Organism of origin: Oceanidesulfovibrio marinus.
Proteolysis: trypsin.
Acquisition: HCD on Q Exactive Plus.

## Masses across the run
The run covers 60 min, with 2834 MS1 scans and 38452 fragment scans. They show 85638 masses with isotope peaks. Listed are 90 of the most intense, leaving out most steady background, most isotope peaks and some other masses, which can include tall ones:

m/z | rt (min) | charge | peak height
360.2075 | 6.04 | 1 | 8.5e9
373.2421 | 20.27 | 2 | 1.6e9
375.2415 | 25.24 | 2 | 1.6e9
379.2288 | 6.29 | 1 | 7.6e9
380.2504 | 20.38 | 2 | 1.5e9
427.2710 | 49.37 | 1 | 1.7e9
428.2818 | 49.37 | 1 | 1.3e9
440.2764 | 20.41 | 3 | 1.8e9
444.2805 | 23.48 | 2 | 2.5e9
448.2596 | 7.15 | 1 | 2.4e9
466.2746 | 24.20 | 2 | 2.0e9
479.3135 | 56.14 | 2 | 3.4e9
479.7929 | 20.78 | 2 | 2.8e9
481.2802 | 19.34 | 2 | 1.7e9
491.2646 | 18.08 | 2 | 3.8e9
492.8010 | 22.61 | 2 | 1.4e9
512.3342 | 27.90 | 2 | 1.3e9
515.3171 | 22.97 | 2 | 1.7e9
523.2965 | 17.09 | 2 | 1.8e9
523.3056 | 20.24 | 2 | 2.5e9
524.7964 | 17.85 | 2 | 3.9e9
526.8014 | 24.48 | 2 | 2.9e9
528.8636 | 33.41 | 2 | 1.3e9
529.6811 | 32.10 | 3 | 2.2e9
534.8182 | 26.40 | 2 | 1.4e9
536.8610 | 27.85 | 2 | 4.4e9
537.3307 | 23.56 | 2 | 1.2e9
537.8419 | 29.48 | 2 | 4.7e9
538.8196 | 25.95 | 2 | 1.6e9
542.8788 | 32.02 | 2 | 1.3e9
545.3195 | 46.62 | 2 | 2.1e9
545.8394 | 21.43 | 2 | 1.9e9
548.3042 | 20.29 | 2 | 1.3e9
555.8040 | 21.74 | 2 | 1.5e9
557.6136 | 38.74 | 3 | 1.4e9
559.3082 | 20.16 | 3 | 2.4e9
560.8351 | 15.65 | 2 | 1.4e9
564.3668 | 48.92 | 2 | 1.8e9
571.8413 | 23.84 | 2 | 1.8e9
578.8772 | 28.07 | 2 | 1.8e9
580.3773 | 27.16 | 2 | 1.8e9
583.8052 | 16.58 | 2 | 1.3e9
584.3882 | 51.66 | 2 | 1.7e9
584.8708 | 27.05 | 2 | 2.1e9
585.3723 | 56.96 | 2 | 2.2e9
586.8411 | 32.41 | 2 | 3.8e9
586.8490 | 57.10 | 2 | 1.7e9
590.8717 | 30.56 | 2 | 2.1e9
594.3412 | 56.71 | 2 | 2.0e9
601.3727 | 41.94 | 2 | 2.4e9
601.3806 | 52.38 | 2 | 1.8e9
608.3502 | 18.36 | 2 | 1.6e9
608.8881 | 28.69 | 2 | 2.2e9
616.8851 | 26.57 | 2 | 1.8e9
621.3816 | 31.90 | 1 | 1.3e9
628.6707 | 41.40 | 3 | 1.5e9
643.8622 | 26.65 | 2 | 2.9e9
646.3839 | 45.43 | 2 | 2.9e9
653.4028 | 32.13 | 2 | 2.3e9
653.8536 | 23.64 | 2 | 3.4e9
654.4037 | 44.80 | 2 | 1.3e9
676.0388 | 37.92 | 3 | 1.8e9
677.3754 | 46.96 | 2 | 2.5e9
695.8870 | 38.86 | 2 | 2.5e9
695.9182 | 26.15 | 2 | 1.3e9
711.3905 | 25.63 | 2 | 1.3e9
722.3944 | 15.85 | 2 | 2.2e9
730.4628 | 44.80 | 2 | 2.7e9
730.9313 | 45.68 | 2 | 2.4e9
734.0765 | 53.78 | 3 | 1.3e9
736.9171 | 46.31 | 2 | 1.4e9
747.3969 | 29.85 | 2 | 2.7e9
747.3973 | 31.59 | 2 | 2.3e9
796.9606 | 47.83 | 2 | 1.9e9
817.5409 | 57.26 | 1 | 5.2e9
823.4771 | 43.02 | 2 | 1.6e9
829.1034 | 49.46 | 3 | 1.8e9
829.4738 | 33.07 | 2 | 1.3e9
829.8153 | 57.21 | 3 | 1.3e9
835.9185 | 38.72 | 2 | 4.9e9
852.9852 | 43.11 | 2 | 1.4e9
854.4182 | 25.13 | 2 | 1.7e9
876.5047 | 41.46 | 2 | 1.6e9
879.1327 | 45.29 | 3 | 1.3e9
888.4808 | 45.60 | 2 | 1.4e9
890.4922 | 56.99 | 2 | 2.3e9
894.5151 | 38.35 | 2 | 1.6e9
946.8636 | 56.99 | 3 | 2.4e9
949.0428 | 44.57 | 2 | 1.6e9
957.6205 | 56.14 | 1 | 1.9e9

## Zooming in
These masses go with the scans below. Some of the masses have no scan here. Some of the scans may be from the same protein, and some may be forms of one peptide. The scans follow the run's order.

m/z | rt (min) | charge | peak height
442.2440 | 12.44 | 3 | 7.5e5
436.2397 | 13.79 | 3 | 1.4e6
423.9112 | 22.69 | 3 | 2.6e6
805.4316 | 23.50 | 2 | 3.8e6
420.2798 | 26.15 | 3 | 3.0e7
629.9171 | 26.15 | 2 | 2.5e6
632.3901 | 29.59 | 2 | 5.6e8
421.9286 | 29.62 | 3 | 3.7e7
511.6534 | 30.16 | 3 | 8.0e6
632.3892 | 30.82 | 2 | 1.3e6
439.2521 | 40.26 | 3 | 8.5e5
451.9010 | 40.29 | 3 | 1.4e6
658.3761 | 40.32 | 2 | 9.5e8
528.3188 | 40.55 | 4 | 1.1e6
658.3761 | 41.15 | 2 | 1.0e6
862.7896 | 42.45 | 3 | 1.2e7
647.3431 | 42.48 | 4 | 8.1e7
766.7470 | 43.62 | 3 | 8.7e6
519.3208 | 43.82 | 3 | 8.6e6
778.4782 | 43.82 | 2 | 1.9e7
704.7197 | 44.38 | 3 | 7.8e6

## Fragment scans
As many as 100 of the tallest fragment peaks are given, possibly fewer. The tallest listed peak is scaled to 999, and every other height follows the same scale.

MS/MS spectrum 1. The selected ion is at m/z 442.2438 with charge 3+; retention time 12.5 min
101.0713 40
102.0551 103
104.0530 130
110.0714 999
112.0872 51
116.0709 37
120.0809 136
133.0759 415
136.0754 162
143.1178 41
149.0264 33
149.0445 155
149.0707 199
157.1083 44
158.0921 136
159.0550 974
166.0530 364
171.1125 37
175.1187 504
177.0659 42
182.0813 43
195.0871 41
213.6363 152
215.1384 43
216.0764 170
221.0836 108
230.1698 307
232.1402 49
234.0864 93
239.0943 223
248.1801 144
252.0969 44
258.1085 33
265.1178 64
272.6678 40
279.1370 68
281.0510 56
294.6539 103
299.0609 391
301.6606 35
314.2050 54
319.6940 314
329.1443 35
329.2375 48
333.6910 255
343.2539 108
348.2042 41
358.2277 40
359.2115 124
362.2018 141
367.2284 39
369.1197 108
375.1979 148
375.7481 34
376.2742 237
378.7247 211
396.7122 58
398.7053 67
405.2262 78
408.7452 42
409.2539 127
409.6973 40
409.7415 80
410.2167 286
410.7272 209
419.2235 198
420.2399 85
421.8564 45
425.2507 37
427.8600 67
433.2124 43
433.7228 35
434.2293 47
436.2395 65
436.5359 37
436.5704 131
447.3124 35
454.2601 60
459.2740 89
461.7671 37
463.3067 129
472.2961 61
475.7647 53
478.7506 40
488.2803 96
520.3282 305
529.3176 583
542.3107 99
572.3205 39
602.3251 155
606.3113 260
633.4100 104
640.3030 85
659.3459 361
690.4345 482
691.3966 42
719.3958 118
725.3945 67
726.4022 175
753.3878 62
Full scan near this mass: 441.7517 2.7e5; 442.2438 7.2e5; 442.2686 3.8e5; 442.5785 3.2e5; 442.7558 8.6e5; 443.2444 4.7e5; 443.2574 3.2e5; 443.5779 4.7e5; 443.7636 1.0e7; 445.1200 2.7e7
First choice: [TMT6plex]-EIGHGNLAER
Match confidence: confident, 99%
Also possible: none in contention
Peaks accounted for:
m/z 175.1187: y1 +R
m/z 375.1979: y3 +AE
m/z 488.2803: y4 +L
m/z 602.3251: y5 +N
m/z 659.3459: y6 +G
m/z 398.7053: y7(2+) +H
m/z 359.2115: b1 +[TMT6plex]-E
m/z 472.2961: b2 +I
m/z 529.3176: b3 +G
m/z 333.6910: b4(2+) +H
m/z 362.2018: b5(2+) +G
m/z 419.2235: b6(2+) +N
m/z 475.7647: b7(2+) +L
m/z 157.1083: y1-H2O
m/z 158.0921: y1-NH3
m/z 410.2167: b6-H2O(2+)
m/z 436.2395: precursor-H2O(3+)
m/z 436.5704: precursor-NH3(3+)
m/z 102.0551: immonium E
m/z 110.0714: immonium H
m/z 112.0872: immonium R-NH3
m/z 230.1698: tag ion

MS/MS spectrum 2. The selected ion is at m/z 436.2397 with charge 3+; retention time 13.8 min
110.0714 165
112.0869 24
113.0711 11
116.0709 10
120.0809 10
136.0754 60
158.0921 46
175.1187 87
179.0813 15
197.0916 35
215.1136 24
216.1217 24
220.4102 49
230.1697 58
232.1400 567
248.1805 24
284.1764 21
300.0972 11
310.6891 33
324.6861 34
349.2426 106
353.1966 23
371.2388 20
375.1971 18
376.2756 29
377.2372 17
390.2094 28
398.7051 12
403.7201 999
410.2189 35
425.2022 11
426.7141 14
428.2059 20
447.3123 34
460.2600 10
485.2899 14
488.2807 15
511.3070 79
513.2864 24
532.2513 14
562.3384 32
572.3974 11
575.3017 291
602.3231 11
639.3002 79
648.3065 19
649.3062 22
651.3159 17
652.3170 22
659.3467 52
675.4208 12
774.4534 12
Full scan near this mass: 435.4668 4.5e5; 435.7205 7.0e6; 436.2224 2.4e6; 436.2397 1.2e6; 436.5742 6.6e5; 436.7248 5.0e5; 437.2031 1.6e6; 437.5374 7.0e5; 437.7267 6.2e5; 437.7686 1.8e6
Relative to scan 1, the neutral mass is about 18.01 Da lighter. Shared peaks include scan 1's y1, y3, y4, y5, y6 and y7(2+). Moved by the same mass, divided by the ion's charge: that scan's b3 to 511.3070, b4(2+) to 324.6861, b5(2+) to 353.1966, b6(2+) to 410.2189.
First choice: [TMT6plex]-E[Dehydrated]IGHGNLAER
Match confidence: probable, 85%
Also possible: none in contention
Peaks accounted for:
m/z 175.1187: y1 +R
m/z 375.1971: y3 +AE
m/z 488.2807: y4 +L
m/z 602.3231: y5 +N
m/z 659.3467: y6 +G
m/z 398.7051: y7(2+) +H
m/z 511.3070: b3 +[TMT6plex]-E[Dehydrated]IG
m/z 324.6861: b4(2+) +H
m/z 353.1966: b5(2+) +G
m/z 410.2189: b6(2+) +N
m/z 158.0921: y1-NH3
m/z 110.0714: immonium H
m/z 112.0869: immonium R-NH3
m/z 230.1697: tag ion

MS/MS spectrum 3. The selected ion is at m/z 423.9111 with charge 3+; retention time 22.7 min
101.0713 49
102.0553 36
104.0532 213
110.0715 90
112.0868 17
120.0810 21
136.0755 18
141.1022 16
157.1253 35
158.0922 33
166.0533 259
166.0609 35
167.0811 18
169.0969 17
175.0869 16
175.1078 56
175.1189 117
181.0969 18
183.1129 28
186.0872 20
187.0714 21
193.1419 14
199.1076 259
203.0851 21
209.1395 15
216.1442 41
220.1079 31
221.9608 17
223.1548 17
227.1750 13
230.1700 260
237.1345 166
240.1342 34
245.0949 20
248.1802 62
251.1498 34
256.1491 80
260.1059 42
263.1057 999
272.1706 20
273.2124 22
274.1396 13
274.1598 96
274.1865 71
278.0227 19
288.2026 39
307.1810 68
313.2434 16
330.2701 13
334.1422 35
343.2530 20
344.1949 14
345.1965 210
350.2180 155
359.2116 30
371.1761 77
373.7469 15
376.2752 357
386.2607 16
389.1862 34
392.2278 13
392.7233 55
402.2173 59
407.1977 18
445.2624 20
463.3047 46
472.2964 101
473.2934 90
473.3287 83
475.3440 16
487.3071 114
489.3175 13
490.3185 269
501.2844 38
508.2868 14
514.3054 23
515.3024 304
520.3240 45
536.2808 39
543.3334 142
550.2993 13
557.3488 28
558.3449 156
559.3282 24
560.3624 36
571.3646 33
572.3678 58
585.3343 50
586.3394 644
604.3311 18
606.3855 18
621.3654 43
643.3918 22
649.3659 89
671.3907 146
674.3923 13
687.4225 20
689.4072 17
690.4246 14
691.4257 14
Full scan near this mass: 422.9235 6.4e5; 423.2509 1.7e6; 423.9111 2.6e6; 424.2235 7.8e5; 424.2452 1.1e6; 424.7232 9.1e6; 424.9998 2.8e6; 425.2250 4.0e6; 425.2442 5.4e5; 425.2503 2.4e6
First choice: VHILGEMNK[TMT6plex]
Match confidence: confident, 99%
Also possible: none in contention
Peaks accounted for:
m/z 376.2752: y1 +K[TMT6plex]
m/z 490.3185: y2 +N
m/z 237.1345: b2 +VH
m/z 350.2180: b3 +I
m/z 463.3047: b4 +L
m/z 520.3240: b5 +G
m/z 649.3659: b6 +E
m/z 473.2934: y2-NH3
m/z 604.3311: y3-NH3
m/z 209.1395: a2
m/z 102.0553: immonium E
m/z 104.0532: immonium M
m/z 110.0715: immonium H
m/z 230.1700: tag ion

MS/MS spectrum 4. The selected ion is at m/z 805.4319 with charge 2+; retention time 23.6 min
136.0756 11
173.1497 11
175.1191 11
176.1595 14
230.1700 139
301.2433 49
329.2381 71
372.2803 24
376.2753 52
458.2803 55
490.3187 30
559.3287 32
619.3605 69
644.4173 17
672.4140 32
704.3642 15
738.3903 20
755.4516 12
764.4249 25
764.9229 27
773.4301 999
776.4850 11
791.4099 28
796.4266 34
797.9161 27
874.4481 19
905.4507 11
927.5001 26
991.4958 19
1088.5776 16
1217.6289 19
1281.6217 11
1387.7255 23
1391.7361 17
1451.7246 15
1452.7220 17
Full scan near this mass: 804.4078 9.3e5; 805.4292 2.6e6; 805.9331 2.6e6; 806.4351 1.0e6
First choice: [TMT6plex]-VETLM[Oxidation]GDENK[TMT6plex]
Match confidence: confident, 99%
Also possible: none in contention
Peaks accounted for:
m/z 376.2753: y1 +K[TMT6plex]
m/z 490.3187: y2 +N
m/z 619.3605: y3 +E
m/z 791.4099: y5 +GD
m/z 1281.6217: y9
m/z 329.2381: b1 +[TMT6plex]-V
m/z 458.2803: b2 +E
m/z 559.3287: b3 +T
m/z 672.4140: b4 +L
m/z 991.4958: b7 +M[Oxidation]GD
m/z 874.4481: y6-CH4SO
m/z 1088.5776: y8-CH4SO
m/z 755.4516: b5-CH4SO
m/z 927.5001: b7-CH4SO
m/z 301.2433: a1
m/z 644.4173: a4
m/z 773.4301: precursor-CH4SO(2+)
m/z 796.4266: precursor-H2O(2+)
m/z 230.1700: tag ion

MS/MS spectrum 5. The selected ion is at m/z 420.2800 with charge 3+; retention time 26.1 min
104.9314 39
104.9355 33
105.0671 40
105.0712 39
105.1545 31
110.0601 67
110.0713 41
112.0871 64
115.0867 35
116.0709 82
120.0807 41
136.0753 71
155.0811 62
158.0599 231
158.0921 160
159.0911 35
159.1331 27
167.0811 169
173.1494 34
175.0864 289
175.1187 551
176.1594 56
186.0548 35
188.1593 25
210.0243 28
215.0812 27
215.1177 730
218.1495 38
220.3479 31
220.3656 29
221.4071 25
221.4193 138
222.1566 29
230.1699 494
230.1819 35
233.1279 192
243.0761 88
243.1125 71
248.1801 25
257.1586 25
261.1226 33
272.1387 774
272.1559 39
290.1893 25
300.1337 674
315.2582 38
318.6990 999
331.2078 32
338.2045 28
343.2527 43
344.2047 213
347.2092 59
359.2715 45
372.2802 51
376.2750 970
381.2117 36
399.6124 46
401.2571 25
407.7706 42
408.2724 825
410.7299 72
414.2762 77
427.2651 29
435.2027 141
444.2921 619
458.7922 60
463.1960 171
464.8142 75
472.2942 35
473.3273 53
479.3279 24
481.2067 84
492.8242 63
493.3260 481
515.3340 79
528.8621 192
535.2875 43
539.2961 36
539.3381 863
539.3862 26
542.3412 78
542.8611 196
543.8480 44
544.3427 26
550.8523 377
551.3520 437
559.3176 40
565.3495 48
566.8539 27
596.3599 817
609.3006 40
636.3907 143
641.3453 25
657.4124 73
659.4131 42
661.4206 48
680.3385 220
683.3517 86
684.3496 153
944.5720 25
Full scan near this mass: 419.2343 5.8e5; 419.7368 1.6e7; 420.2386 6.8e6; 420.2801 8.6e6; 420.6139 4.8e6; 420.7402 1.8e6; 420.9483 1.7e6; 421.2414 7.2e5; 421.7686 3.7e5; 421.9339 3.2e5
First choice: [TMT6plex]-IK[TMT6plex]DLGVR
Match confidence: confident, 99%
Also possible: none in contention
Peaks accounted for:
m/z 175.1187: y1 +R
m/z 331.2078: y3 +GV
m/z 444.2921: y4 +L
m/z 559.3176: y5 +D
m/z 458.7922: y6(2+) +K[TMT6plex]
m/z 343.2527: b1 +[TMT6plex]-I
m/z 408.2724: b3(2+) +K[TMT6plex]D
m/z 464.8142: b4(2+) +L
m/z 493.3260: b5(2+) +G
m/z 542.8611: b6(2+) +V
m/z 158.0921: y1-NH3
m/z 257.1586: y2-NH3
m/z 427.2651: y4-NH3
m/z 315.2582: a1
m/z 414.2762: precursor-H2O(3+)
m/z 112.0871: immonium R-NH3
m/z 230.1699: tag ion

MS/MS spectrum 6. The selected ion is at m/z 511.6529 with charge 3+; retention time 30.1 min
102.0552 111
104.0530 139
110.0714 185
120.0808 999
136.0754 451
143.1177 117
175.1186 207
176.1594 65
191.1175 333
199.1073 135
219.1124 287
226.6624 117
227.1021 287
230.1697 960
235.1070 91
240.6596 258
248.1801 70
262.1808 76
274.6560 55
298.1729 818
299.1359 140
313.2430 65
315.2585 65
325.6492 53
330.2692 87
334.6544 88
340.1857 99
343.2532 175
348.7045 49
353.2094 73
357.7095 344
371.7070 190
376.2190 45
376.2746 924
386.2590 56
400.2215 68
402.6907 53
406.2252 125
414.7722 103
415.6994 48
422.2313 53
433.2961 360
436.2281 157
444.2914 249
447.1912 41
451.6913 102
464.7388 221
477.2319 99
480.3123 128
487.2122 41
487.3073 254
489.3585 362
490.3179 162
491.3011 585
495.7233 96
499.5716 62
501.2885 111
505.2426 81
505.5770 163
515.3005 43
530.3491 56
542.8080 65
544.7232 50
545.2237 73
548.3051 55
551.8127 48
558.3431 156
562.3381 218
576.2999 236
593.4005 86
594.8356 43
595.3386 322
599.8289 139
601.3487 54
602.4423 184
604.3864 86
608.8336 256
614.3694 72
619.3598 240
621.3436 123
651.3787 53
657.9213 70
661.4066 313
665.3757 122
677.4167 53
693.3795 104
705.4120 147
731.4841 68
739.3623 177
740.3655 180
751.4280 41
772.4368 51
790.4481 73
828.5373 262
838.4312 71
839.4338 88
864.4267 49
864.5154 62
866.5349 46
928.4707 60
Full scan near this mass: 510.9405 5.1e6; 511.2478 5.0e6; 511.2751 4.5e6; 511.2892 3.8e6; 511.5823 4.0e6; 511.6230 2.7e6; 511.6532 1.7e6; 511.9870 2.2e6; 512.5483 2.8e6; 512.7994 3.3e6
First choice: FAEK[TMT6plex]PEILK[TMT6plex]
Match confidence: confident, 99%
Also possible: none in contention
Peaks accounted for:
m/z 376.2746: y1 +K[TMT6plex]
m/z 489.3585: y2 +L
m/z 602.4423: y3 +I
m/z 731.4841: y4 +E
m/z 828.5373: y5 +P
m/z 414.7722: y5(2+)
m/z 593.4005: y6(2+) +K[TMT6plex]
m/z 657.9213: y7(2+) +E
m/z 219.1124: b2 +FA
m/z 705.4120: b4 +EK[TMT6plex]
m/z 353.2094: b4(2+)
m/z 191.1175: a2
m/z 677.4167: a4
m/z 340.1857: int PEI
m/z 558.3431: int AEK[TMT6plex]
m/z 102.0552: immonium E
m/z 120.0808: immonium F
m/z 230.1697: tag ion

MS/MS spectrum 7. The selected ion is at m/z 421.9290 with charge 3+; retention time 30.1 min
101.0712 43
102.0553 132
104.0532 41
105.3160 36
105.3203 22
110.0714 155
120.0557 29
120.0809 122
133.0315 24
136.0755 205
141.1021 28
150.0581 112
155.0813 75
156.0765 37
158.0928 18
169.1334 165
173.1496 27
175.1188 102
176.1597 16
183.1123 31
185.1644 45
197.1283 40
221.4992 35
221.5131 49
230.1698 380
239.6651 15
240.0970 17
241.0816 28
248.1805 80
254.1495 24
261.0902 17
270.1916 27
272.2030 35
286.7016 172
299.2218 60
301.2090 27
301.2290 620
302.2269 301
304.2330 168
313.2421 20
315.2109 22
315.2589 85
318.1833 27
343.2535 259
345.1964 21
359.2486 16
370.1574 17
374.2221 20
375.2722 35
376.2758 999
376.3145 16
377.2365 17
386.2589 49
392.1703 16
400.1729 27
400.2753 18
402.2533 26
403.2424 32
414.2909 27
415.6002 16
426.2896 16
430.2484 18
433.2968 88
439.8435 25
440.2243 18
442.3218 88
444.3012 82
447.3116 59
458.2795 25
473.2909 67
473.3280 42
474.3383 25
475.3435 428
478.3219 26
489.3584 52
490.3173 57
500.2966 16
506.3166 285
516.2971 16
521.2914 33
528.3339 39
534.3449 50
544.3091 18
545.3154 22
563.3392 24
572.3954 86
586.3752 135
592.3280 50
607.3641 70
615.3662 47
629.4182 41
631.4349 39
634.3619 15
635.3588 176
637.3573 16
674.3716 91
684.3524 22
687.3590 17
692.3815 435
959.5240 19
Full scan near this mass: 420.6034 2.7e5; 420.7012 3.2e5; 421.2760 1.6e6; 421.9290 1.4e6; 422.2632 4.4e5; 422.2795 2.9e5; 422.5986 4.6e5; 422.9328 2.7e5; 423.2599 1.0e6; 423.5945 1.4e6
First choice: [TMT6plex]-IYEGPVK[TMT6plex]
Match confidence: confident, 99%
Also possible: none in contention
Peaks accounted for:
m/z 376.2758: y1 +K[TMT6plex]
m/z 475.3435: y2 +V
m/z 572.3954: y3 +P
m/z 286.7016: y3(2+)
m/z 629.4182: y4 +G
m/z 315.2109: y4(2+)
m/z 343.2535: b1 +[TMT6plex]-I
m/z 506.3166: b2 +Y
m/z 635.3588: b3 +E
m/z 692.3815: b4 +G
m/z 359.2486: y1-NH3
m/z 674.3716: b4-H2O
m/z 315.2589: a1
m/z 478.3219: a2
m/z 607.3641: a3
m/z 155.0813: int GP
m/z 169.1334: int PV-CO
m/z 197.1283: int PV
m/z 254.1495: int GPV
m/z 102.0553: immonium E
m/z 136.0755: immonium Y
m/z 230.1698: tag ion

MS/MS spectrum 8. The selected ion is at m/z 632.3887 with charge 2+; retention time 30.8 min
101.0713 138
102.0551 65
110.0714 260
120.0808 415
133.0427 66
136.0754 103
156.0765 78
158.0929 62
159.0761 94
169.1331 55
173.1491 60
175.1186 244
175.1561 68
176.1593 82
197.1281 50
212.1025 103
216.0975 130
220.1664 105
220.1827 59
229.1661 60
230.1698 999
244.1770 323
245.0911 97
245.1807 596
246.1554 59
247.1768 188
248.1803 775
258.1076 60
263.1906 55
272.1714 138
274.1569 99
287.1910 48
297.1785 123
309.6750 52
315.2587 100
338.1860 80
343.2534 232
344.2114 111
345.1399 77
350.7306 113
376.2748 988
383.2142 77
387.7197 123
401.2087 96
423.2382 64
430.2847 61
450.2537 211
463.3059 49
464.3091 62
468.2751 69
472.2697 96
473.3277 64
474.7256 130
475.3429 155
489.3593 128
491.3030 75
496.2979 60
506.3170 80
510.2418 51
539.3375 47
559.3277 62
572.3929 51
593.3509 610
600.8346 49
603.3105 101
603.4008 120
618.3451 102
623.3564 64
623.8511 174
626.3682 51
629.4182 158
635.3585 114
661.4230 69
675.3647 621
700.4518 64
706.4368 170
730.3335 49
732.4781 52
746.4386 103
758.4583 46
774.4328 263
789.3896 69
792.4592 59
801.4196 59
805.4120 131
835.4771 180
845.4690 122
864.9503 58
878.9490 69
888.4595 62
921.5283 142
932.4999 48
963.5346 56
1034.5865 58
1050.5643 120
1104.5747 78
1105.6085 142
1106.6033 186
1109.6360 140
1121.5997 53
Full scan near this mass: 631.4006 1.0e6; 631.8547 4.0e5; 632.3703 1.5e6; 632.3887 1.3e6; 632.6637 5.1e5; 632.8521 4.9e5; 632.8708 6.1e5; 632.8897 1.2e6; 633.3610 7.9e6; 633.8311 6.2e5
Same neutral mass as scan 7, in a different charge state. Recurring here: scan 7's b1, b2, b3, y1, y2, y3 and y4.
First choice: [TMT6plex]-IYEGPVK[TMT6plex]
Match confidence: confident, 99%
Also possible: none in contention
Peaks accounted for:
m/z 376.2748: y1 +K[TMT6plex]
m/z 475.3429: y2 +V
m/z 572.3929: y3 +P
m/z 629.4182: y4 +G
m/z 758.4583: y5 +E
m/z 921.5283: y6 +Y
m/z 343.2534: b1 +[TMT6plex]-I
m/z 506.3170: b2 +Y
m/z 635.3585: b3 +E
m/z 315.2587: a1
m/z 102.0551: immonium E
m/z 136.0754: immonium Y
m/z 230.1698: tag ion

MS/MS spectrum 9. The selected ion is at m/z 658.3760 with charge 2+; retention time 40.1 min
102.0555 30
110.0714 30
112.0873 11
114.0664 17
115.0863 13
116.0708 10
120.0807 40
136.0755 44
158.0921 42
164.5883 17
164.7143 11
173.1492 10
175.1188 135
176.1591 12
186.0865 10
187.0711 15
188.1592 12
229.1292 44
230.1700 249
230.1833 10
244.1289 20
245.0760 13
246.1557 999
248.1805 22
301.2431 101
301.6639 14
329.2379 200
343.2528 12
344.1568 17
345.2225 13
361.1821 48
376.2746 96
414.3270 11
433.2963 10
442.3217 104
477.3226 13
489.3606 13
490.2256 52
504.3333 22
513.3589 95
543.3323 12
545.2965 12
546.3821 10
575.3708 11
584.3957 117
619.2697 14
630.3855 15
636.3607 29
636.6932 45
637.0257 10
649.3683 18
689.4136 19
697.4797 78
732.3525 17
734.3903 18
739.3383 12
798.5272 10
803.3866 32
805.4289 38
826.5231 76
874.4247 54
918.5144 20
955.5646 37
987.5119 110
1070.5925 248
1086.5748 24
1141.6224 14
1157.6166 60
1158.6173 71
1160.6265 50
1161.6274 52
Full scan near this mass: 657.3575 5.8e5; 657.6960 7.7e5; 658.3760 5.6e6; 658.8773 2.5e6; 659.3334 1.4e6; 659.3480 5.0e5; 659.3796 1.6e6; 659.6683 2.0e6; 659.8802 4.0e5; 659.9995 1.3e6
First choice: [TMT6plex]-VLAALEEDAR
Match confidence: confident, 99%
Also possible: none in contention
Peaks accounted for:
m/z 175.1188: y1 +R
m/z 246.1557: y2 +A
m/z 361.1821: y3 +D
m/z 490.2256: y4 +E
m/z 619.2697: y5 +E
m/z 732.3525: y6 +L
m/z 803.3866: y7 +A
m/z 874.4247: y8 +A
m/z 987.5119: y9 +L
m/z 329.2379: b1 +[TMT6plex]-V
m/z 442.3217: b2 +L
m/z 513.3589: b3 +A
m/z 584.3957: b4 +A
m/z 697.4797: b5 +L
m/z 826.5231: b6 +E
m/z 955.5646: b7 +E
m/z 1070.5925: b8 +D
m/z 1141.6224: b9 +A
m/z 158.0921: y1-NH3
m/z 229.1292: y2-NH3
m/z 344.1568: y3-NH3
m/z 301.2431: a1
m/z 414.3270: a2
m/z 798.5272: a6
m/z 649.3683: precursor-H2O(2+)
m/z 187.0711: int DA
m/z 245.0760: int ED
m/z 102.0555: immonium E
m/z 112.0873: immonium R-NH3
m/z 230.1700: tag ion

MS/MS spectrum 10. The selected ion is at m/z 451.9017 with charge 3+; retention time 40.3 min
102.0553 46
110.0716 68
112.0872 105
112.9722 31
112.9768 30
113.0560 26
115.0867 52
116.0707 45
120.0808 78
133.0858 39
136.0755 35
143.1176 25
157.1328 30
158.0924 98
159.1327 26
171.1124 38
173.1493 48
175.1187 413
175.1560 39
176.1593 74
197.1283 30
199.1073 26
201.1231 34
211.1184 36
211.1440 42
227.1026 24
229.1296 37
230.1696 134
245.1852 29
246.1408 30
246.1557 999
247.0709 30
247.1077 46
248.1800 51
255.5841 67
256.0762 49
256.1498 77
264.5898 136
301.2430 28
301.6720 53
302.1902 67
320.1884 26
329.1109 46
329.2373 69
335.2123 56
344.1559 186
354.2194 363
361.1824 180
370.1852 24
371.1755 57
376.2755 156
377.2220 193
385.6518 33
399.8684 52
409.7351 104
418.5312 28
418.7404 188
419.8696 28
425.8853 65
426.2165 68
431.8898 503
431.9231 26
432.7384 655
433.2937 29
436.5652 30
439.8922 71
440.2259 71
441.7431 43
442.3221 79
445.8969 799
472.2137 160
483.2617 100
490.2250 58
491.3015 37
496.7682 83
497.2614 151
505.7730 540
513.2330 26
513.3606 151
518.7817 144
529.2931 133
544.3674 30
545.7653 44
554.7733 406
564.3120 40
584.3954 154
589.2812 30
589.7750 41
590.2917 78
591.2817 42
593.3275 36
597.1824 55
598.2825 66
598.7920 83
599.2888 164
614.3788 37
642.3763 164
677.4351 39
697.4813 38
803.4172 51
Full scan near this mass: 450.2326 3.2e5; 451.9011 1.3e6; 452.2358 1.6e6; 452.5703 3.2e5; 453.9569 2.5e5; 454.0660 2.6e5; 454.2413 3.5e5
Relative to scan 9, this peptide measures about 37.95 Da heavier. Shared peaks include scan 9's b2, b3, b4, b5, y1, y2, y3 and y4.
First choice: [TMT6plex]-VLAALEEDAR with a calcium ion in place of two protons (+37.947 Da); the site is not settled
Match confidence: probable, 90%
Also possible: none in contention
Peaks accounted for:
m/z 175.1187: y1 +R
m/z 246.1557: y2 +A
m/z 361.1824: y3 +D
m/z 490.2250: y4 +E
m/z 329.1109: y5(2+) +E[Cation:Ca]
m/z 385.6518: y6(2+) +L
m/z 513.2330: y9(2+) +LAA
m/z 329.2373: b1 +[TMT6plex]-V
m/z 442.3221: b2 +L
m/z 513.3606: b3 +A
m/z 584.3954: b4 +A
m/z 697.4813: b5 +L
m/z 158.0924: y1-NH3
m/z 229.1296: y2-NH3
m/z 344.1559: y3-NH3
m/z 472.2137: y4-H2O
m/z 301.2430: a1
m/z 445.8969: precursor-H2O(3+)
m/z 102.0553: immonium E
m/z 112.0872: immonium R-NH3
m/z 230.1696: tag ion

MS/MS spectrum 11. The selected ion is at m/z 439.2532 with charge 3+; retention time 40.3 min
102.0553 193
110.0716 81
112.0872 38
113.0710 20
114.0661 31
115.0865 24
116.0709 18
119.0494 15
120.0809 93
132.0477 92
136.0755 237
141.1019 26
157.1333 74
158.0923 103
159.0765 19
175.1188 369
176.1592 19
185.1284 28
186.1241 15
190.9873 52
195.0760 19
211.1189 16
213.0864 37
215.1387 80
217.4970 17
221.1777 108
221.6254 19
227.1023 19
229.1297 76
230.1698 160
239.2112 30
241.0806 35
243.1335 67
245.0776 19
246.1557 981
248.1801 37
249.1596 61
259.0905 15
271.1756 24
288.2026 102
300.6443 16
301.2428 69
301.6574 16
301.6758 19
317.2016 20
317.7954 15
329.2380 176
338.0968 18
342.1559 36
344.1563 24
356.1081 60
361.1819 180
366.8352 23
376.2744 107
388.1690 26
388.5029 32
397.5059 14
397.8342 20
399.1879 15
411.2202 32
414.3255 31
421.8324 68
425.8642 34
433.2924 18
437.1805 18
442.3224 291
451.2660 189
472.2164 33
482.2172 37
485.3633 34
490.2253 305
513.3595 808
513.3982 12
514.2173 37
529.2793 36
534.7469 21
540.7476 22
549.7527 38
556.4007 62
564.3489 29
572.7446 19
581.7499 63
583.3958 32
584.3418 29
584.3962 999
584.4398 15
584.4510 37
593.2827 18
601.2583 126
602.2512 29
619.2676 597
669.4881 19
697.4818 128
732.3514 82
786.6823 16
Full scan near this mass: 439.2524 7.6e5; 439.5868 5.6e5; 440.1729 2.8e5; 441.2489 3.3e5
The same neutral mass as scan 9, at another charge and at about the same time. Shared peaks include scan 9's b4, b5, y1, y2, y3, y4, y5 and y6.
First choice: [TMT6plex]-VLAALEEDAR
Match confidence: confident, 99%
Also possible: none in contention
Peaks accounted for:
m/z 175.1188: y1 +R
m/z 246.1557: y2 +A
m/z 361.1819: y3 +D
m/z 490.2253: y4 +E
m/z 619.2676: y5 +E
m/z 732.3514: y6 +L
m/z 329.2380: b1 +[TMT6plex]-V
m/z 442.3224: b2 +L
m/z 513.3595: b3 +A
m/z 584.3962: b4 +A
m/z 697.4818: b5 +L
m/z 158.0923: y1-NH3
m/z 229.1297: y2-NH3
m/z 344.1563: y3-NH3
m/z 472.2164: y4-H2O
m/z 601.2583: y5-H2O
m/z 301.2428: a1
m/z 414.3255: a2
m/z 485.3633: a3
m/z 556.4007: a4
m/z 669.4881: a5
m/z 157.1333: int LA-CO
m/z 185.1284: int LA
m/z 215.1387: int LE-CO
m/z 241.0806: int EE-H2O
m/z 243.1335: int LE
m/z 245.0776: int ED
m/z 259.0905: int EE
m/z 102.0553: immonium E
m/z 112.0872: immonium R-NH3
m/z 230.1698: tag ion

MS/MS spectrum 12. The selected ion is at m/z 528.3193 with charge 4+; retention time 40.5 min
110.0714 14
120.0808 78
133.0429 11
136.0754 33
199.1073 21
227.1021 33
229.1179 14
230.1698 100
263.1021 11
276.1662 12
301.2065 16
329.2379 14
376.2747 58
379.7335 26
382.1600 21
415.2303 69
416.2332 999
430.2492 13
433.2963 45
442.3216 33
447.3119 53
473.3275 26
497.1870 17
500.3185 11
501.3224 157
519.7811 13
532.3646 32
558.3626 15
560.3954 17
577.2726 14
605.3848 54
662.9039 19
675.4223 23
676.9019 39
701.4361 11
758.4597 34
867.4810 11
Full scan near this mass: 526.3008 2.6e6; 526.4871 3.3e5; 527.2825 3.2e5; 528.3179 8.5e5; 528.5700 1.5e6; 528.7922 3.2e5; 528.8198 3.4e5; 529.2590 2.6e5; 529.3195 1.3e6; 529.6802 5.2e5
First choice: [TMT6plex]-VLYFDQK[TMT6plex]PEVGK[TMT6plex]
Match confidence: confident, 99%
Also possible: none in contention
Peaks accounted for:
m/z 376.2747: y1 +K[TMT6plex]
m/z 433.2963: y2 +G
m/z 532.3646: y3 +V
m/z 758.4597: y5 +PE
m/z 379.7335: y5(2+)
m/z 558.3626: y6(2+) +K[TMT6plex]
m/z 329.2379: b1 +[TMT6plex]-V
m/z 442.3216: b2 +L
m/z 605.3848: b3 +Y
m/z 867.4810: b5 +FD
m/z 676.9019: b7(2+) +QK[TMT6plex]
m/z 120.0808: immonium F
m/z 136.0754: immonium Y
m/z 230.1698: tag ion

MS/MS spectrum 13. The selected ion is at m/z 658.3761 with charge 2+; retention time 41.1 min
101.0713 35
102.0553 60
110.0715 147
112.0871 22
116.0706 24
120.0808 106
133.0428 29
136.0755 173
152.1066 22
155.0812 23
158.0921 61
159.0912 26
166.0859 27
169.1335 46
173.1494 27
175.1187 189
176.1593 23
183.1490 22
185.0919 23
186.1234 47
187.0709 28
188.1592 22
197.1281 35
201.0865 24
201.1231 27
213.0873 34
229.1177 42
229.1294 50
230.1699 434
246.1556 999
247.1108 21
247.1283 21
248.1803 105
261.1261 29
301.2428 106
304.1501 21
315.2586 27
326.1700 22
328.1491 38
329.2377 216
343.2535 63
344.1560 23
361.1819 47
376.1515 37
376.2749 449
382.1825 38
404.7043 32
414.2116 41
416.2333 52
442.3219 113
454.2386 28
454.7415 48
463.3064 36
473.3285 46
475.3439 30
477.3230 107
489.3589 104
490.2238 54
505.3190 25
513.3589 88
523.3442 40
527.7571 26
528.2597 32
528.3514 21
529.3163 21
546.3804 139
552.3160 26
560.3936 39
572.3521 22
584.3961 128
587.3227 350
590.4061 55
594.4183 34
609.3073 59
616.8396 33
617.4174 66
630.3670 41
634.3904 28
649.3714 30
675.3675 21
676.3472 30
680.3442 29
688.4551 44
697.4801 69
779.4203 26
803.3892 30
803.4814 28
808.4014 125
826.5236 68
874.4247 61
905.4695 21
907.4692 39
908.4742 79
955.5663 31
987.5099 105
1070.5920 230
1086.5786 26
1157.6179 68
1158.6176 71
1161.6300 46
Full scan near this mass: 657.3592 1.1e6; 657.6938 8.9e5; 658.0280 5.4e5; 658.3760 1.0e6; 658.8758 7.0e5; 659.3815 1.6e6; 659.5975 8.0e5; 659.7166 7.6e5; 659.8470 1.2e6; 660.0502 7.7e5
The same neutral mass as scan 11, at another charge. Recurring here: that scan's b2, b3, b4, b5, y1, y2, y3 and y4.
First choice: [TMT6plex]-VLAALEEDAR
Match confidence: confident, 99%
Also possible: none in contention
Peaks accounted for:
m/z 175.1187: y1 +R
m/z 246.1556: y2 +A
m/z 361.1819: y3 +D
m/z 490.2238: y4 +E
m/z 803.3892: y7 +ALE
m/z 874.4247: y8 +A
m/z 987.5099: y9 +L
m/z 329.2377: b1 +[TMT6plex]-V
m/z 442.3219: b2 +L
m/z 513.3589: b3 +A
m/z 584.3961: b4 +A
m/z 697.4801: b5 +L
m/z 826.5236: b6 +E
m/z 955.5663: b7 +E
m/z 1070.5920: b8 +D
m/z 158.0921: y1-NH3
m/z 229.1294: y2-NH3
m/z 344.1560: y3-NH3
m/z 301.2428: a1
m/z 649.3714: precursor-H2O(2+)
m/z 102.0553: immonium E
m/z 112.0871: immonium R-NH3
m/z 230.1699: tag ion

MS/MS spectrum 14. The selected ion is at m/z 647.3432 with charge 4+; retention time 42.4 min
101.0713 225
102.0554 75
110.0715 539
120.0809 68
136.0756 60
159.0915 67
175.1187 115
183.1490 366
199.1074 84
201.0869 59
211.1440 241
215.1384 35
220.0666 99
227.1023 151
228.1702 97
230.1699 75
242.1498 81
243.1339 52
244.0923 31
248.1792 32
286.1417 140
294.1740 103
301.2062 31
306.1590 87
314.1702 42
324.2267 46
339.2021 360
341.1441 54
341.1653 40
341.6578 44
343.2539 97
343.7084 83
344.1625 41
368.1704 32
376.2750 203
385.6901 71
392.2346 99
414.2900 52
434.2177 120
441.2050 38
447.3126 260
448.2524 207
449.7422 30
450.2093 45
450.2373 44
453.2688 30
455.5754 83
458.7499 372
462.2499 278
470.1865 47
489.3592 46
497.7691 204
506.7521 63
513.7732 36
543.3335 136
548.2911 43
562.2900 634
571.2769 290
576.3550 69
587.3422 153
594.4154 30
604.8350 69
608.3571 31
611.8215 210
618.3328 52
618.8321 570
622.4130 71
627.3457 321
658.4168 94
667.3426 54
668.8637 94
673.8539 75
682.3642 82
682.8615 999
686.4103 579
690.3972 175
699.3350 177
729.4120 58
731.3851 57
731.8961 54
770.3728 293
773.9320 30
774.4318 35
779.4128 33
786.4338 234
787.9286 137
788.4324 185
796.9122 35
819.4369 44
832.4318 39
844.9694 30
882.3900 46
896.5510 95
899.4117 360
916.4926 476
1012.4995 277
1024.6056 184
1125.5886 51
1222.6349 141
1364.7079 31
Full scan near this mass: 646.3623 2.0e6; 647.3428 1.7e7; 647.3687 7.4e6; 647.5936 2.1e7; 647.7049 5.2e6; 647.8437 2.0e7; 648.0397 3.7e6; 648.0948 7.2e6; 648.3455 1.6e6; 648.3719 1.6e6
First choice: [TMT6plex]-AIEWGHAELQPLLQ[Deamidated]AQHQMR
Match confidence: confident, 99%
Also possible: none in contention
Peaks accounted for:
m/z 175.1187: y1 +R
m/z 306.1590: y2 +M
m/z 434.2177: y3 +Q
m/z 571.2769: y4 +H
m/z 286.1417: y4(2+)
m/z 699.3350: y5 +Q
m/z 770.3728: y6 +A
m/z 385.6901: y6(2+)
m/z 899.4117: y7 +Q[Deamidated]
m/z 450.2093: y7(2+)
m/z 1012.4995: y8 +L
m/z 506.7521: y8(2+)
m/z 1125.5886: y9 +L
m/z 1222.6349: y10 +P
m/z 611.8215: y10(2+)
m/z 796.9122: y13(2+) +ELQ
m/z 832.4318: y14(2+) +A
m/z 301.2062: b1 +[TMT6plex]-A
m/z 414.2900: b2 +I
m/z 543.3335: b3 +E
m/z 729.4120: b4 +W
m/z 786.4338: b5 +G
m/z 462.2499: b6(2+) +H
m/z 497.7691: b7(2+) +A
m/z 562.2900: b8(2+) +E
m/z 618.8321: b9(2+) +L
m/z 1364.7079: b10 +Q
m/z 682.8615: b10(2+)
m/z 731.3851: b11(2+) +P
m/z 787.9286: b12(2+) +L
m/z 341.6578: y5-NH3(2+)
m/z 882.3900: y7-NH3
m/z 667.3426: y11-NH3(2+)
m/z 673.8539: b10-H2O(2+)
m/z 779.4128: b12-NH3(2+)
m/z 183.1490: int PL-CO
m/z 201.0869: int AE
m/z 211.1440: int PL
m/z 215.1384: int IE-CO
m/z 242.1498: int LQ
m/z 243.1339: int IE
m/z 314.1702: int AEL
m/z 324.2267: int PLL
m/z 339.2021: int LQP
m/z 453.2688: int PLLQ[Deamidated]
m/z 101.0713: immonium Q
m/z 102.0554: immonium E
m/z 110.0715: immonium H
m/z 159.0915: immonium W
m/z 230.1699: tag ion
m/z 788.4324: b12(2+) isotope

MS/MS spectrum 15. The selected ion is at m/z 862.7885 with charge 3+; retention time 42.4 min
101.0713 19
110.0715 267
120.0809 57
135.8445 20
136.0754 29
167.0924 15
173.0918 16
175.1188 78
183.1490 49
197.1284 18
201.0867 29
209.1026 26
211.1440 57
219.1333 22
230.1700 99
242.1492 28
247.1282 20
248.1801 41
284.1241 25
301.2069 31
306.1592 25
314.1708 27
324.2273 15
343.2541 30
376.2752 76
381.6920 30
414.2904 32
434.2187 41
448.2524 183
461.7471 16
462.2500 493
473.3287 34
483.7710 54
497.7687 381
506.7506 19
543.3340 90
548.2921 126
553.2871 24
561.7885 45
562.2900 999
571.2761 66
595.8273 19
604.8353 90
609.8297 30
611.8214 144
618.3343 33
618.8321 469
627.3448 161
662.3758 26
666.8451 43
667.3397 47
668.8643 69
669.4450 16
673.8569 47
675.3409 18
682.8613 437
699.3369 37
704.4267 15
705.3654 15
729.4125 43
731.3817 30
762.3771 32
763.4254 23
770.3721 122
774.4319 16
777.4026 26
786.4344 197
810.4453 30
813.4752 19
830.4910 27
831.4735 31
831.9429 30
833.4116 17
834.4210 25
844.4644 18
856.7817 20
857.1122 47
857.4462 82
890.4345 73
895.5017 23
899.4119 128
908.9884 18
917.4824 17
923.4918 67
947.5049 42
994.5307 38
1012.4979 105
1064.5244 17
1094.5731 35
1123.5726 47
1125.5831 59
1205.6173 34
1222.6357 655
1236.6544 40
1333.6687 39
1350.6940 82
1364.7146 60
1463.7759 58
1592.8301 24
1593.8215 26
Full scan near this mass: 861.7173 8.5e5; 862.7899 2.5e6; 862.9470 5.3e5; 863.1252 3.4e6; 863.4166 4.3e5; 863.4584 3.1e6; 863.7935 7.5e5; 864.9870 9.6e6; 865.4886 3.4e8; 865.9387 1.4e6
Same neutral mass as scan 14, in a different charge state and at about the same time. Shared peaks include scan 14's y5, y6, y7, y8, y8(2+), y9, y10 and y10(2+).
First choice: [TMT6plex]-AIEWGHAELQPLLQ[Deamidated]AQHQMR
Match confidence: confident, 99%
Also possible: none in contention
Peaks accounted for:
m/z 175.1188: y1 +R
m/z 306.1592: y2 +M
m/z 434.2187: y3 +Q
m/z 571.2761: y4 +H
m/z 699.3369: y5 +Q
m/z 770.3721: y6 +A
m/z 899.4119: y7 +Q[Deamidated]
m/z 1012.4979: y8 +L
m/z 506.7506: y8(2+)
m/z 1125.5831: y9 +L
m/z 1222.6357: y10 +P
m/z 611.8214: y10(2+)
m/z 1350.6940: y11 +Q
m/z 1463.7759: y12 +L
m/z 1592.8301: y13 +E
m/z 301.2069: b1 +[TMT6plex]-A
m/z 414.2904: b2 +I
m/z 543.3340: b3 +E
m/z 729.4125: b4 +W
m/z 786.4344: b5 +G
m/z 923.4918: b6 +H
m/z 462.2500: b6(2+)
m/z 994.5307: b7 +A
m/z 497.7687: b7(2+)
m/z 1123.5726: b8 +E
m/z 562.2900: b8(2+)
m/z 1236.6544: b9 +L
m/z 618.8321: b9(2+)
m/z 1364.7146: b10 +Q
m/z 682.8613: b10(2+)
m/z 731.3817: b11(2+) +P
m/z 844.4644: b13(2+) +LL
m/z 908.9884: b14(2+) +Q[Deamidated]
m/z 1205.6173: y10-NH3
m/z 1333.6687: y11-NH3
m/z 667.3397: y11-NH3(2+)
m/z 553.2871: b8-H2O(2+)
m/z 609.8297: b9-H2O(2+)
m/z 673.8569: b10-H2O(2+)
m/z 895.5017: a6
m/z 856.7817: precursor-H2O(3+)
m/z 857.1122: precursor-NH3(3+)
m/z 173.0918: int AE-CO
m/z 183.1490: int PL-CO
m/z 201.0867: int AE
m/z 209.1026: int HA
m/z 211.1440: int PL
m/z 242.1492: int LQ
m/z 314.1708: int AEL
m/z 324.2273: int PLL
m/z 101.0713: immonium Q
m/z 110.0715: immonium H
m/z 230.1700: tag ion
m/z 857.4462: precursor-NH3(3+) isotope
m/z 1593.8215: y13 isotope

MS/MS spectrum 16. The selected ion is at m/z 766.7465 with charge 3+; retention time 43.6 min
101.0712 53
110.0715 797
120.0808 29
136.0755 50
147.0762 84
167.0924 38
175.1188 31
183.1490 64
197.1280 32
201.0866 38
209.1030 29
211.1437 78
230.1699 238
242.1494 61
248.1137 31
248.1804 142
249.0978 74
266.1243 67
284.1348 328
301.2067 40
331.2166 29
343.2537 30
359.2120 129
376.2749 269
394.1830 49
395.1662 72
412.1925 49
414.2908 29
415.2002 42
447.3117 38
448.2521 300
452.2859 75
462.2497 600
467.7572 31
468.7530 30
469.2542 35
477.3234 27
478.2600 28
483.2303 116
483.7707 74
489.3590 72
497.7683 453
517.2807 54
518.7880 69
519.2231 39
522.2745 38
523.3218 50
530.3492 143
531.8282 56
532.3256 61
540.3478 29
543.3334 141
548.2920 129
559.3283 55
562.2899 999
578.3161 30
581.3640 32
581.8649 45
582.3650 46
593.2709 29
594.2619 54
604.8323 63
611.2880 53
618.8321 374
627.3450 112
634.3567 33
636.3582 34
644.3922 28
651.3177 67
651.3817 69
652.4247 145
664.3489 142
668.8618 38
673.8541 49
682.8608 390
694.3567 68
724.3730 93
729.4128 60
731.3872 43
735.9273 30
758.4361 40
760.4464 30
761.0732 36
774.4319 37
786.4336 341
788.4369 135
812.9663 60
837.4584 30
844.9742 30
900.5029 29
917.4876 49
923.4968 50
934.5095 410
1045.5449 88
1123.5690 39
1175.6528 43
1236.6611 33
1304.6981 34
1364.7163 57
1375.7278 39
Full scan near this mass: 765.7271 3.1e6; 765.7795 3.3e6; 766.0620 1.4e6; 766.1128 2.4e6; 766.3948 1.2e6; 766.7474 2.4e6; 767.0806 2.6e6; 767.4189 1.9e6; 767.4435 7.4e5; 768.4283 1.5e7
Relative to scan 15, the neutral mass is about 288.13 Da lighter. Recurring here: scan 15's b7(2+), b8, b8(2+), b9, b9(2+), b10, b10(2+) and b11(2+). Shifted by that mass, divided by the ion's charge: that scan's y7 to 611.2880 (y5 here), y8 to 724.3730 (y6 here), y9 to 837.4584 (y7 here), y10 to 934.5095 (y8 here), y10(2+) to 467.7572 (y8(2+) here).
First choice: [TMT6plex]-AIEWGHAELQPLLQAQHQ
Match confidence: confident, 99%
Also possible: none in contention
Peaks accounted for:
m/z 147.0762: y1 +Q
m/z 284.1348: y2 +H
m/z 412.1925: y3 +Q
m/z 483.2303: y4 +A
m/z 611.2880: y5 +Q
m/z 724.3730: y6 +L
m/z 837.4584: y7 +L
m/z 934.5095: y8 +P
m/z 467.7572: y8(2+)
m/z 1175.6528: y10 +LQ
m/z 1304.6981: y11 +E
m/z 1375.7278: y12 +A
m/z 301.2067: b1 +[TMT6plex]-A
m/z 414.2908: b2 +I
m/z 543.3334: b3 +E
m/z 729.4128: b4 +W
m/z 786.4336: b5 +G
m/z 923.4968: b6 +H
m/z 462.2497: b6(2+)
m/z 497.7683: b7(2+) +A
m/z 1123.5690: b8 +E
m/z 562.2899: b8(2+)
m/z 1236.6611: b9 +L
m/z 618.8321: b9(2+)
m/z 1364.7163: b10 +Q
m/z 682.8608: b10(2+)
m/z 731.3872: b11(2+) +P
m/z 266.1243: y2-H2O
m/z 394.1830: y3-H2O
m/z 395.1662: y3-NH3
m/z 594.2619: y5-NH3
m/z 917.4876: y8-NH3
m/z 1045.5449: y9-NH3
m/z 673.8541: b10-H2O(2+)
m/z 758.4361: a5
m/z 761.0732: precursor-NH3(3+)
m/z 183.1490: int PL-CO
m/z 201.0866: int AE
m/z 209.1030: int HA
m/z 211.1437: int PL
m/z 242.1494: int LQ
m/z 452.2859: int LQPL
m/z 523.3218: int PLLQA
m/z 651.3817: int PLLQAQ
m/z 101.0712: immonium Q
m/z 110.0715: immonium H
m/z 230.1699: tag ion

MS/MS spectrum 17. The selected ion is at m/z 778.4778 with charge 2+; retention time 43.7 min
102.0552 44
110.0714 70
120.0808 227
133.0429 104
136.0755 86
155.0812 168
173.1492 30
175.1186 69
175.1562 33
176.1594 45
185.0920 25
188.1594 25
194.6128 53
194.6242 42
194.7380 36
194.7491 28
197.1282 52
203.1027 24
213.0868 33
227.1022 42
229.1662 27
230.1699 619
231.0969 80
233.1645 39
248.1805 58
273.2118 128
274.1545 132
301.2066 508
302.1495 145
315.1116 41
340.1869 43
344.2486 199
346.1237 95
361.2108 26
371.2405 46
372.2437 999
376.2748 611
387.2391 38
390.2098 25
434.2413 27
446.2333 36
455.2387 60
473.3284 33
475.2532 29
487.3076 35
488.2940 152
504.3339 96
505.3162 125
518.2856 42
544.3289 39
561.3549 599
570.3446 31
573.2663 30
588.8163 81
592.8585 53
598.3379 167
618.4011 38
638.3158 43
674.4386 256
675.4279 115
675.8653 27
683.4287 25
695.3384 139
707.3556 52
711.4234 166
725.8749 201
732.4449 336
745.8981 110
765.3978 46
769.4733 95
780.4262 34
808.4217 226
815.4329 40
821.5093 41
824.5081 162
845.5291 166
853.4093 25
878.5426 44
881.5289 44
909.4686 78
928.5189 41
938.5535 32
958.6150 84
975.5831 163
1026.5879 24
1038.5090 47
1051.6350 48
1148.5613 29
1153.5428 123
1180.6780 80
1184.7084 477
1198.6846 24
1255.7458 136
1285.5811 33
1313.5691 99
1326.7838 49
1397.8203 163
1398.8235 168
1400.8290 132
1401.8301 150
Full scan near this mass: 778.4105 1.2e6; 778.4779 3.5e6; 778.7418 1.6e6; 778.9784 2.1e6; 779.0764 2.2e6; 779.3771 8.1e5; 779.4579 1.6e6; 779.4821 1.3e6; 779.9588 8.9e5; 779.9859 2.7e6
First choice: [TMT6plex]-AAPELLGGLEK[TMT6plex]
Match confidence: confident, 99%
Also possible: none in contention
Peaks accounted for:
m/z 376.2748: y1 +K[TMT6plex]
m/z 505.3162: y2 +E
m/z 618.4011: y3 +L
m/z 675.4279: y4 +G
m/z 732.4449: y5 +G
m/z 845.5291: y6 +L
m/z 958.6150: y7 +L
m/z 544.3289: y8(2+) +E
m/z 1184.7084: y9 +P
m/z 592.8585: y9(2+)
m/z 1255.7458: y10 +A
m/z 301.2066: b1 +[TMT6plex]-A
m/z 372.2437: b2 +A
m/z 598.3379: b4 +PE
m/z 711.4234: b5 +L
m/z 824.5081: b6 +L
m/z 881.5289: b7 +G
m/z 938.5535: b8 +G
m/z 1051.6350: b9 +L
m/z 1180.6780: b10 +E
m/z 487.3076: y2-H2O
m/z 488.2940: y2-NH3
m/z 273.2118: a1
m/z 344.2486: a2
m/z 570.3446: a4
m/z 683.4287: a5
m/z 769.4733: precursor-H2O(2+)
m/z 227.1022: int PE
m/z 340.1869: int PEL
m/z 102.0552: immonium E
m/z 230.1699: tag ion

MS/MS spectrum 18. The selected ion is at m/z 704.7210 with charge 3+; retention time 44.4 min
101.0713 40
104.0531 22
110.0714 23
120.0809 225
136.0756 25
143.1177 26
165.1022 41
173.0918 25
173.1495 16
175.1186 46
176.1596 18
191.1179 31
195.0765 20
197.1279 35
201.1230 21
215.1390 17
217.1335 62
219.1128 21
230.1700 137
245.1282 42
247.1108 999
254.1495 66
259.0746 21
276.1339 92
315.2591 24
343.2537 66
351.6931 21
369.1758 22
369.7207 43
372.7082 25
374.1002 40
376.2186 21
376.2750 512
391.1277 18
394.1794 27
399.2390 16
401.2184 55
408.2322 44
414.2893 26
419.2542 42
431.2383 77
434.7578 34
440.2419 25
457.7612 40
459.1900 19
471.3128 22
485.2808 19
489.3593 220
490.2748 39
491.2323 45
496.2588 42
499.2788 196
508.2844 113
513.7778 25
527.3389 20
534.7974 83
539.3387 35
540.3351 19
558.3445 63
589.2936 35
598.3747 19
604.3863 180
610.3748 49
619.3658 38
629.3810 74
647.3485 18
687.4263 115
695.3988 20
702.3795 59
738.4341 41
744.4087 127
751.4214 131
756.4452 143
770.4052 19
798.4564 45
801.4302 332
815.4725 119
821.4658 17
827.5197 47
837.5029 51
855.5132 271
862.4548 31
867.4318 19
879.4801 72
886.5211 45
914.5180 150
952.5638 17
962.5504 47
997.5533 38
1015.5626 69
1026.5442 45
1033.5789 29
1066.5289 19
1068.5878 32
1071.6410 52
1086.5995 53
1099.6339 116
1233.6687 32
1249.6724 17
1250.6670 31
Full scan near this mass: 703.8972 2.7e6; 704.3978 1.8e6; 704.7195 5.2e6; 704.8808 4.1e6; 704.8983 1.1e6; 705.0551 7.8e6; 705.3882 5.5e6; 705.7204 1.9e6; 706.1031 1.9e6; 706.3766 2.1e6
First choice: [TMT6plex]-IAGSADGITAFQM[Oxidation]DIK[TMT6plex]
Match confidence: confident, 99%
Also possible: none in contention
Peaks accounted for:
m/z 376.2750: y1 +K[TMT6plex]
m/z 489.3593: y2 +I
m/z 604.3863: y3 +D
m/z 751.4214: y4 +M[Oxidation]
m/z 376.2186: y4(2+)
m/z 879.4801: y5 +Q
m/z 440.2419: y5(2+)
m/z 1026.5442: y6 +F
m/z 513.7778: y6(2+)
m/z 343.2537: b1 +[TMT6plex]-I
m/z 414.2893: b2 +A
m/z 471.3128: b3 +G
m/z 558.3445: b4 +S
m/z 629.3810: b5 +A
m/z 744.4087: b6 +D
m/z 801.4302: b7 +G
m/z 914.5180: b8 +I
m/z 1015.5626: b9 +T
m/z 1086.5995: b10 +A
m/z 1233.6687: b11 +F
m/z 687.4263: y4-CH4SO
m/z 862.4548: y5-NH3
m/z 431.2383: y5-H2O(2+)
m/z 962.5504: y6-CH4SO
m/z 540.3351: b4-H2O
m/z 997.5533: b9-H2O
m/z 1068.5878: b10-H2O
m/z 315.2591: a1
m/z 886.5211: a8
m/z 391.1277: int QM[Oxidation]D
m/z 101.0713: immonium Q
m/z 104.0531: immonium M
m/z 120.0809: immonium F
m/z 230.1700: tag ion

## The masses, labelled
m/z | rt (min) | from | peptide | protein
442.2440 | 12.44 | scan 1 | [TMT6plex]-EIGHGNLAER | pnp
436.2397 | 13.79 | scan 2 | [TMT6plex]-E[Dehydrated]IGHGNLAER | pnp
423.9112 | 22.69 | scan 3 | VHILGEMNK[TMT6plex] | pnp
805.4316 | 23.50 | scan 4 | [TMT6plex]-VETLM[Oxidation]GDENK[TMT6plex] | pnp
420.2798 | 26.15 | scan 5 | [TMT6plex]-IK[TMT6plex]DLGVR | pnp
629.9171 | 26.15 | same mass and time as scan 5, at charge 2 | [TMT6plex]-IK[TMT6plex]DLGVR | pnp
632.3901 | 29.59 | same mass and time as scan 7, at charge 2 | [TMT6plex]-IYEGPVK[TMT6plex] | pnp
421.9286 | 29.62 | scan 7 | [TMT6plex]-IYEGPVK[TMT6plex] | pnp
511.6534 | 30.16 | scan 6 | FAEK[TMT6plex]PEILK[TMT6plex] | pnp
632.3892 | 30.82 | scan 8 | [TMT6plex]-IYEGPVK[TMT6plex] | pnp
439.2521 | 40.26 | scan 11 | [TMT6plex]-VLAALEEDAR | pnp
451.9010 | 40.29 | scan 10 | [TMT6plex]-VLAALEEDAR with a calcium ion in place of two protons (+37.947 Da); the site is not settled | pnp
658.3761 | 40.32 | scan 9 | [TMT6plex]-VLAALEEDAR | pnp
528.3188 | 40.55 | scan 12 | [TMT6plex]-VLYFDQK[TMT6plex]PEVGK[TMT6plex] | pnp
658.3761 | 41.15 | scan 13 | [TMT6plex]-VLAALEEDAR | pnp
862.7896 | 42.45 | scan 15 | [TMT6plex]-AIEWGHAELQPLLQ[Deamidated]AQHQMR | pnp
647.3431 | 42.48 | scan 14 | [TMT6plex]-AIEWGHAELQPLLQ[Deamidated]AQHQMR | pnp
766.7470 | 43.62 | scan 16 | [TMT6plex]-AIEWGHAELQPLLQAQHQ | pnp
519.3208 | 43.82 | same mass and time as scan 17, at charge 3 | [TMT6plex]-AAPELLGGLEK[TMT6plex] | pnp
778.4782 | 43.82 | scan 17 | [TMT6plex]-AAPELLGGLEK[TMT6plex] | pnp
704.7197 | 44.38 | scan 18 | [TMT6plex]-IAGSADGITAFQM[Oxidation]DIK[TMT6plex] | pnp

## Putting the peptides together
- Scans 1, 2, 3, 4, 5, 6, 7, 8, 9, 10, 11, 12, 13, 14, 15, 16, 17 and 18: 12 peptides of Polyribonucleotide nucleotidyltransferase (pnp, A0ABX6NLN8). These scans cover residues 207-226, 280-309, 316-322, 372-381, 406-415, 501-516, 537-545 and 618-636 of its 757 residues.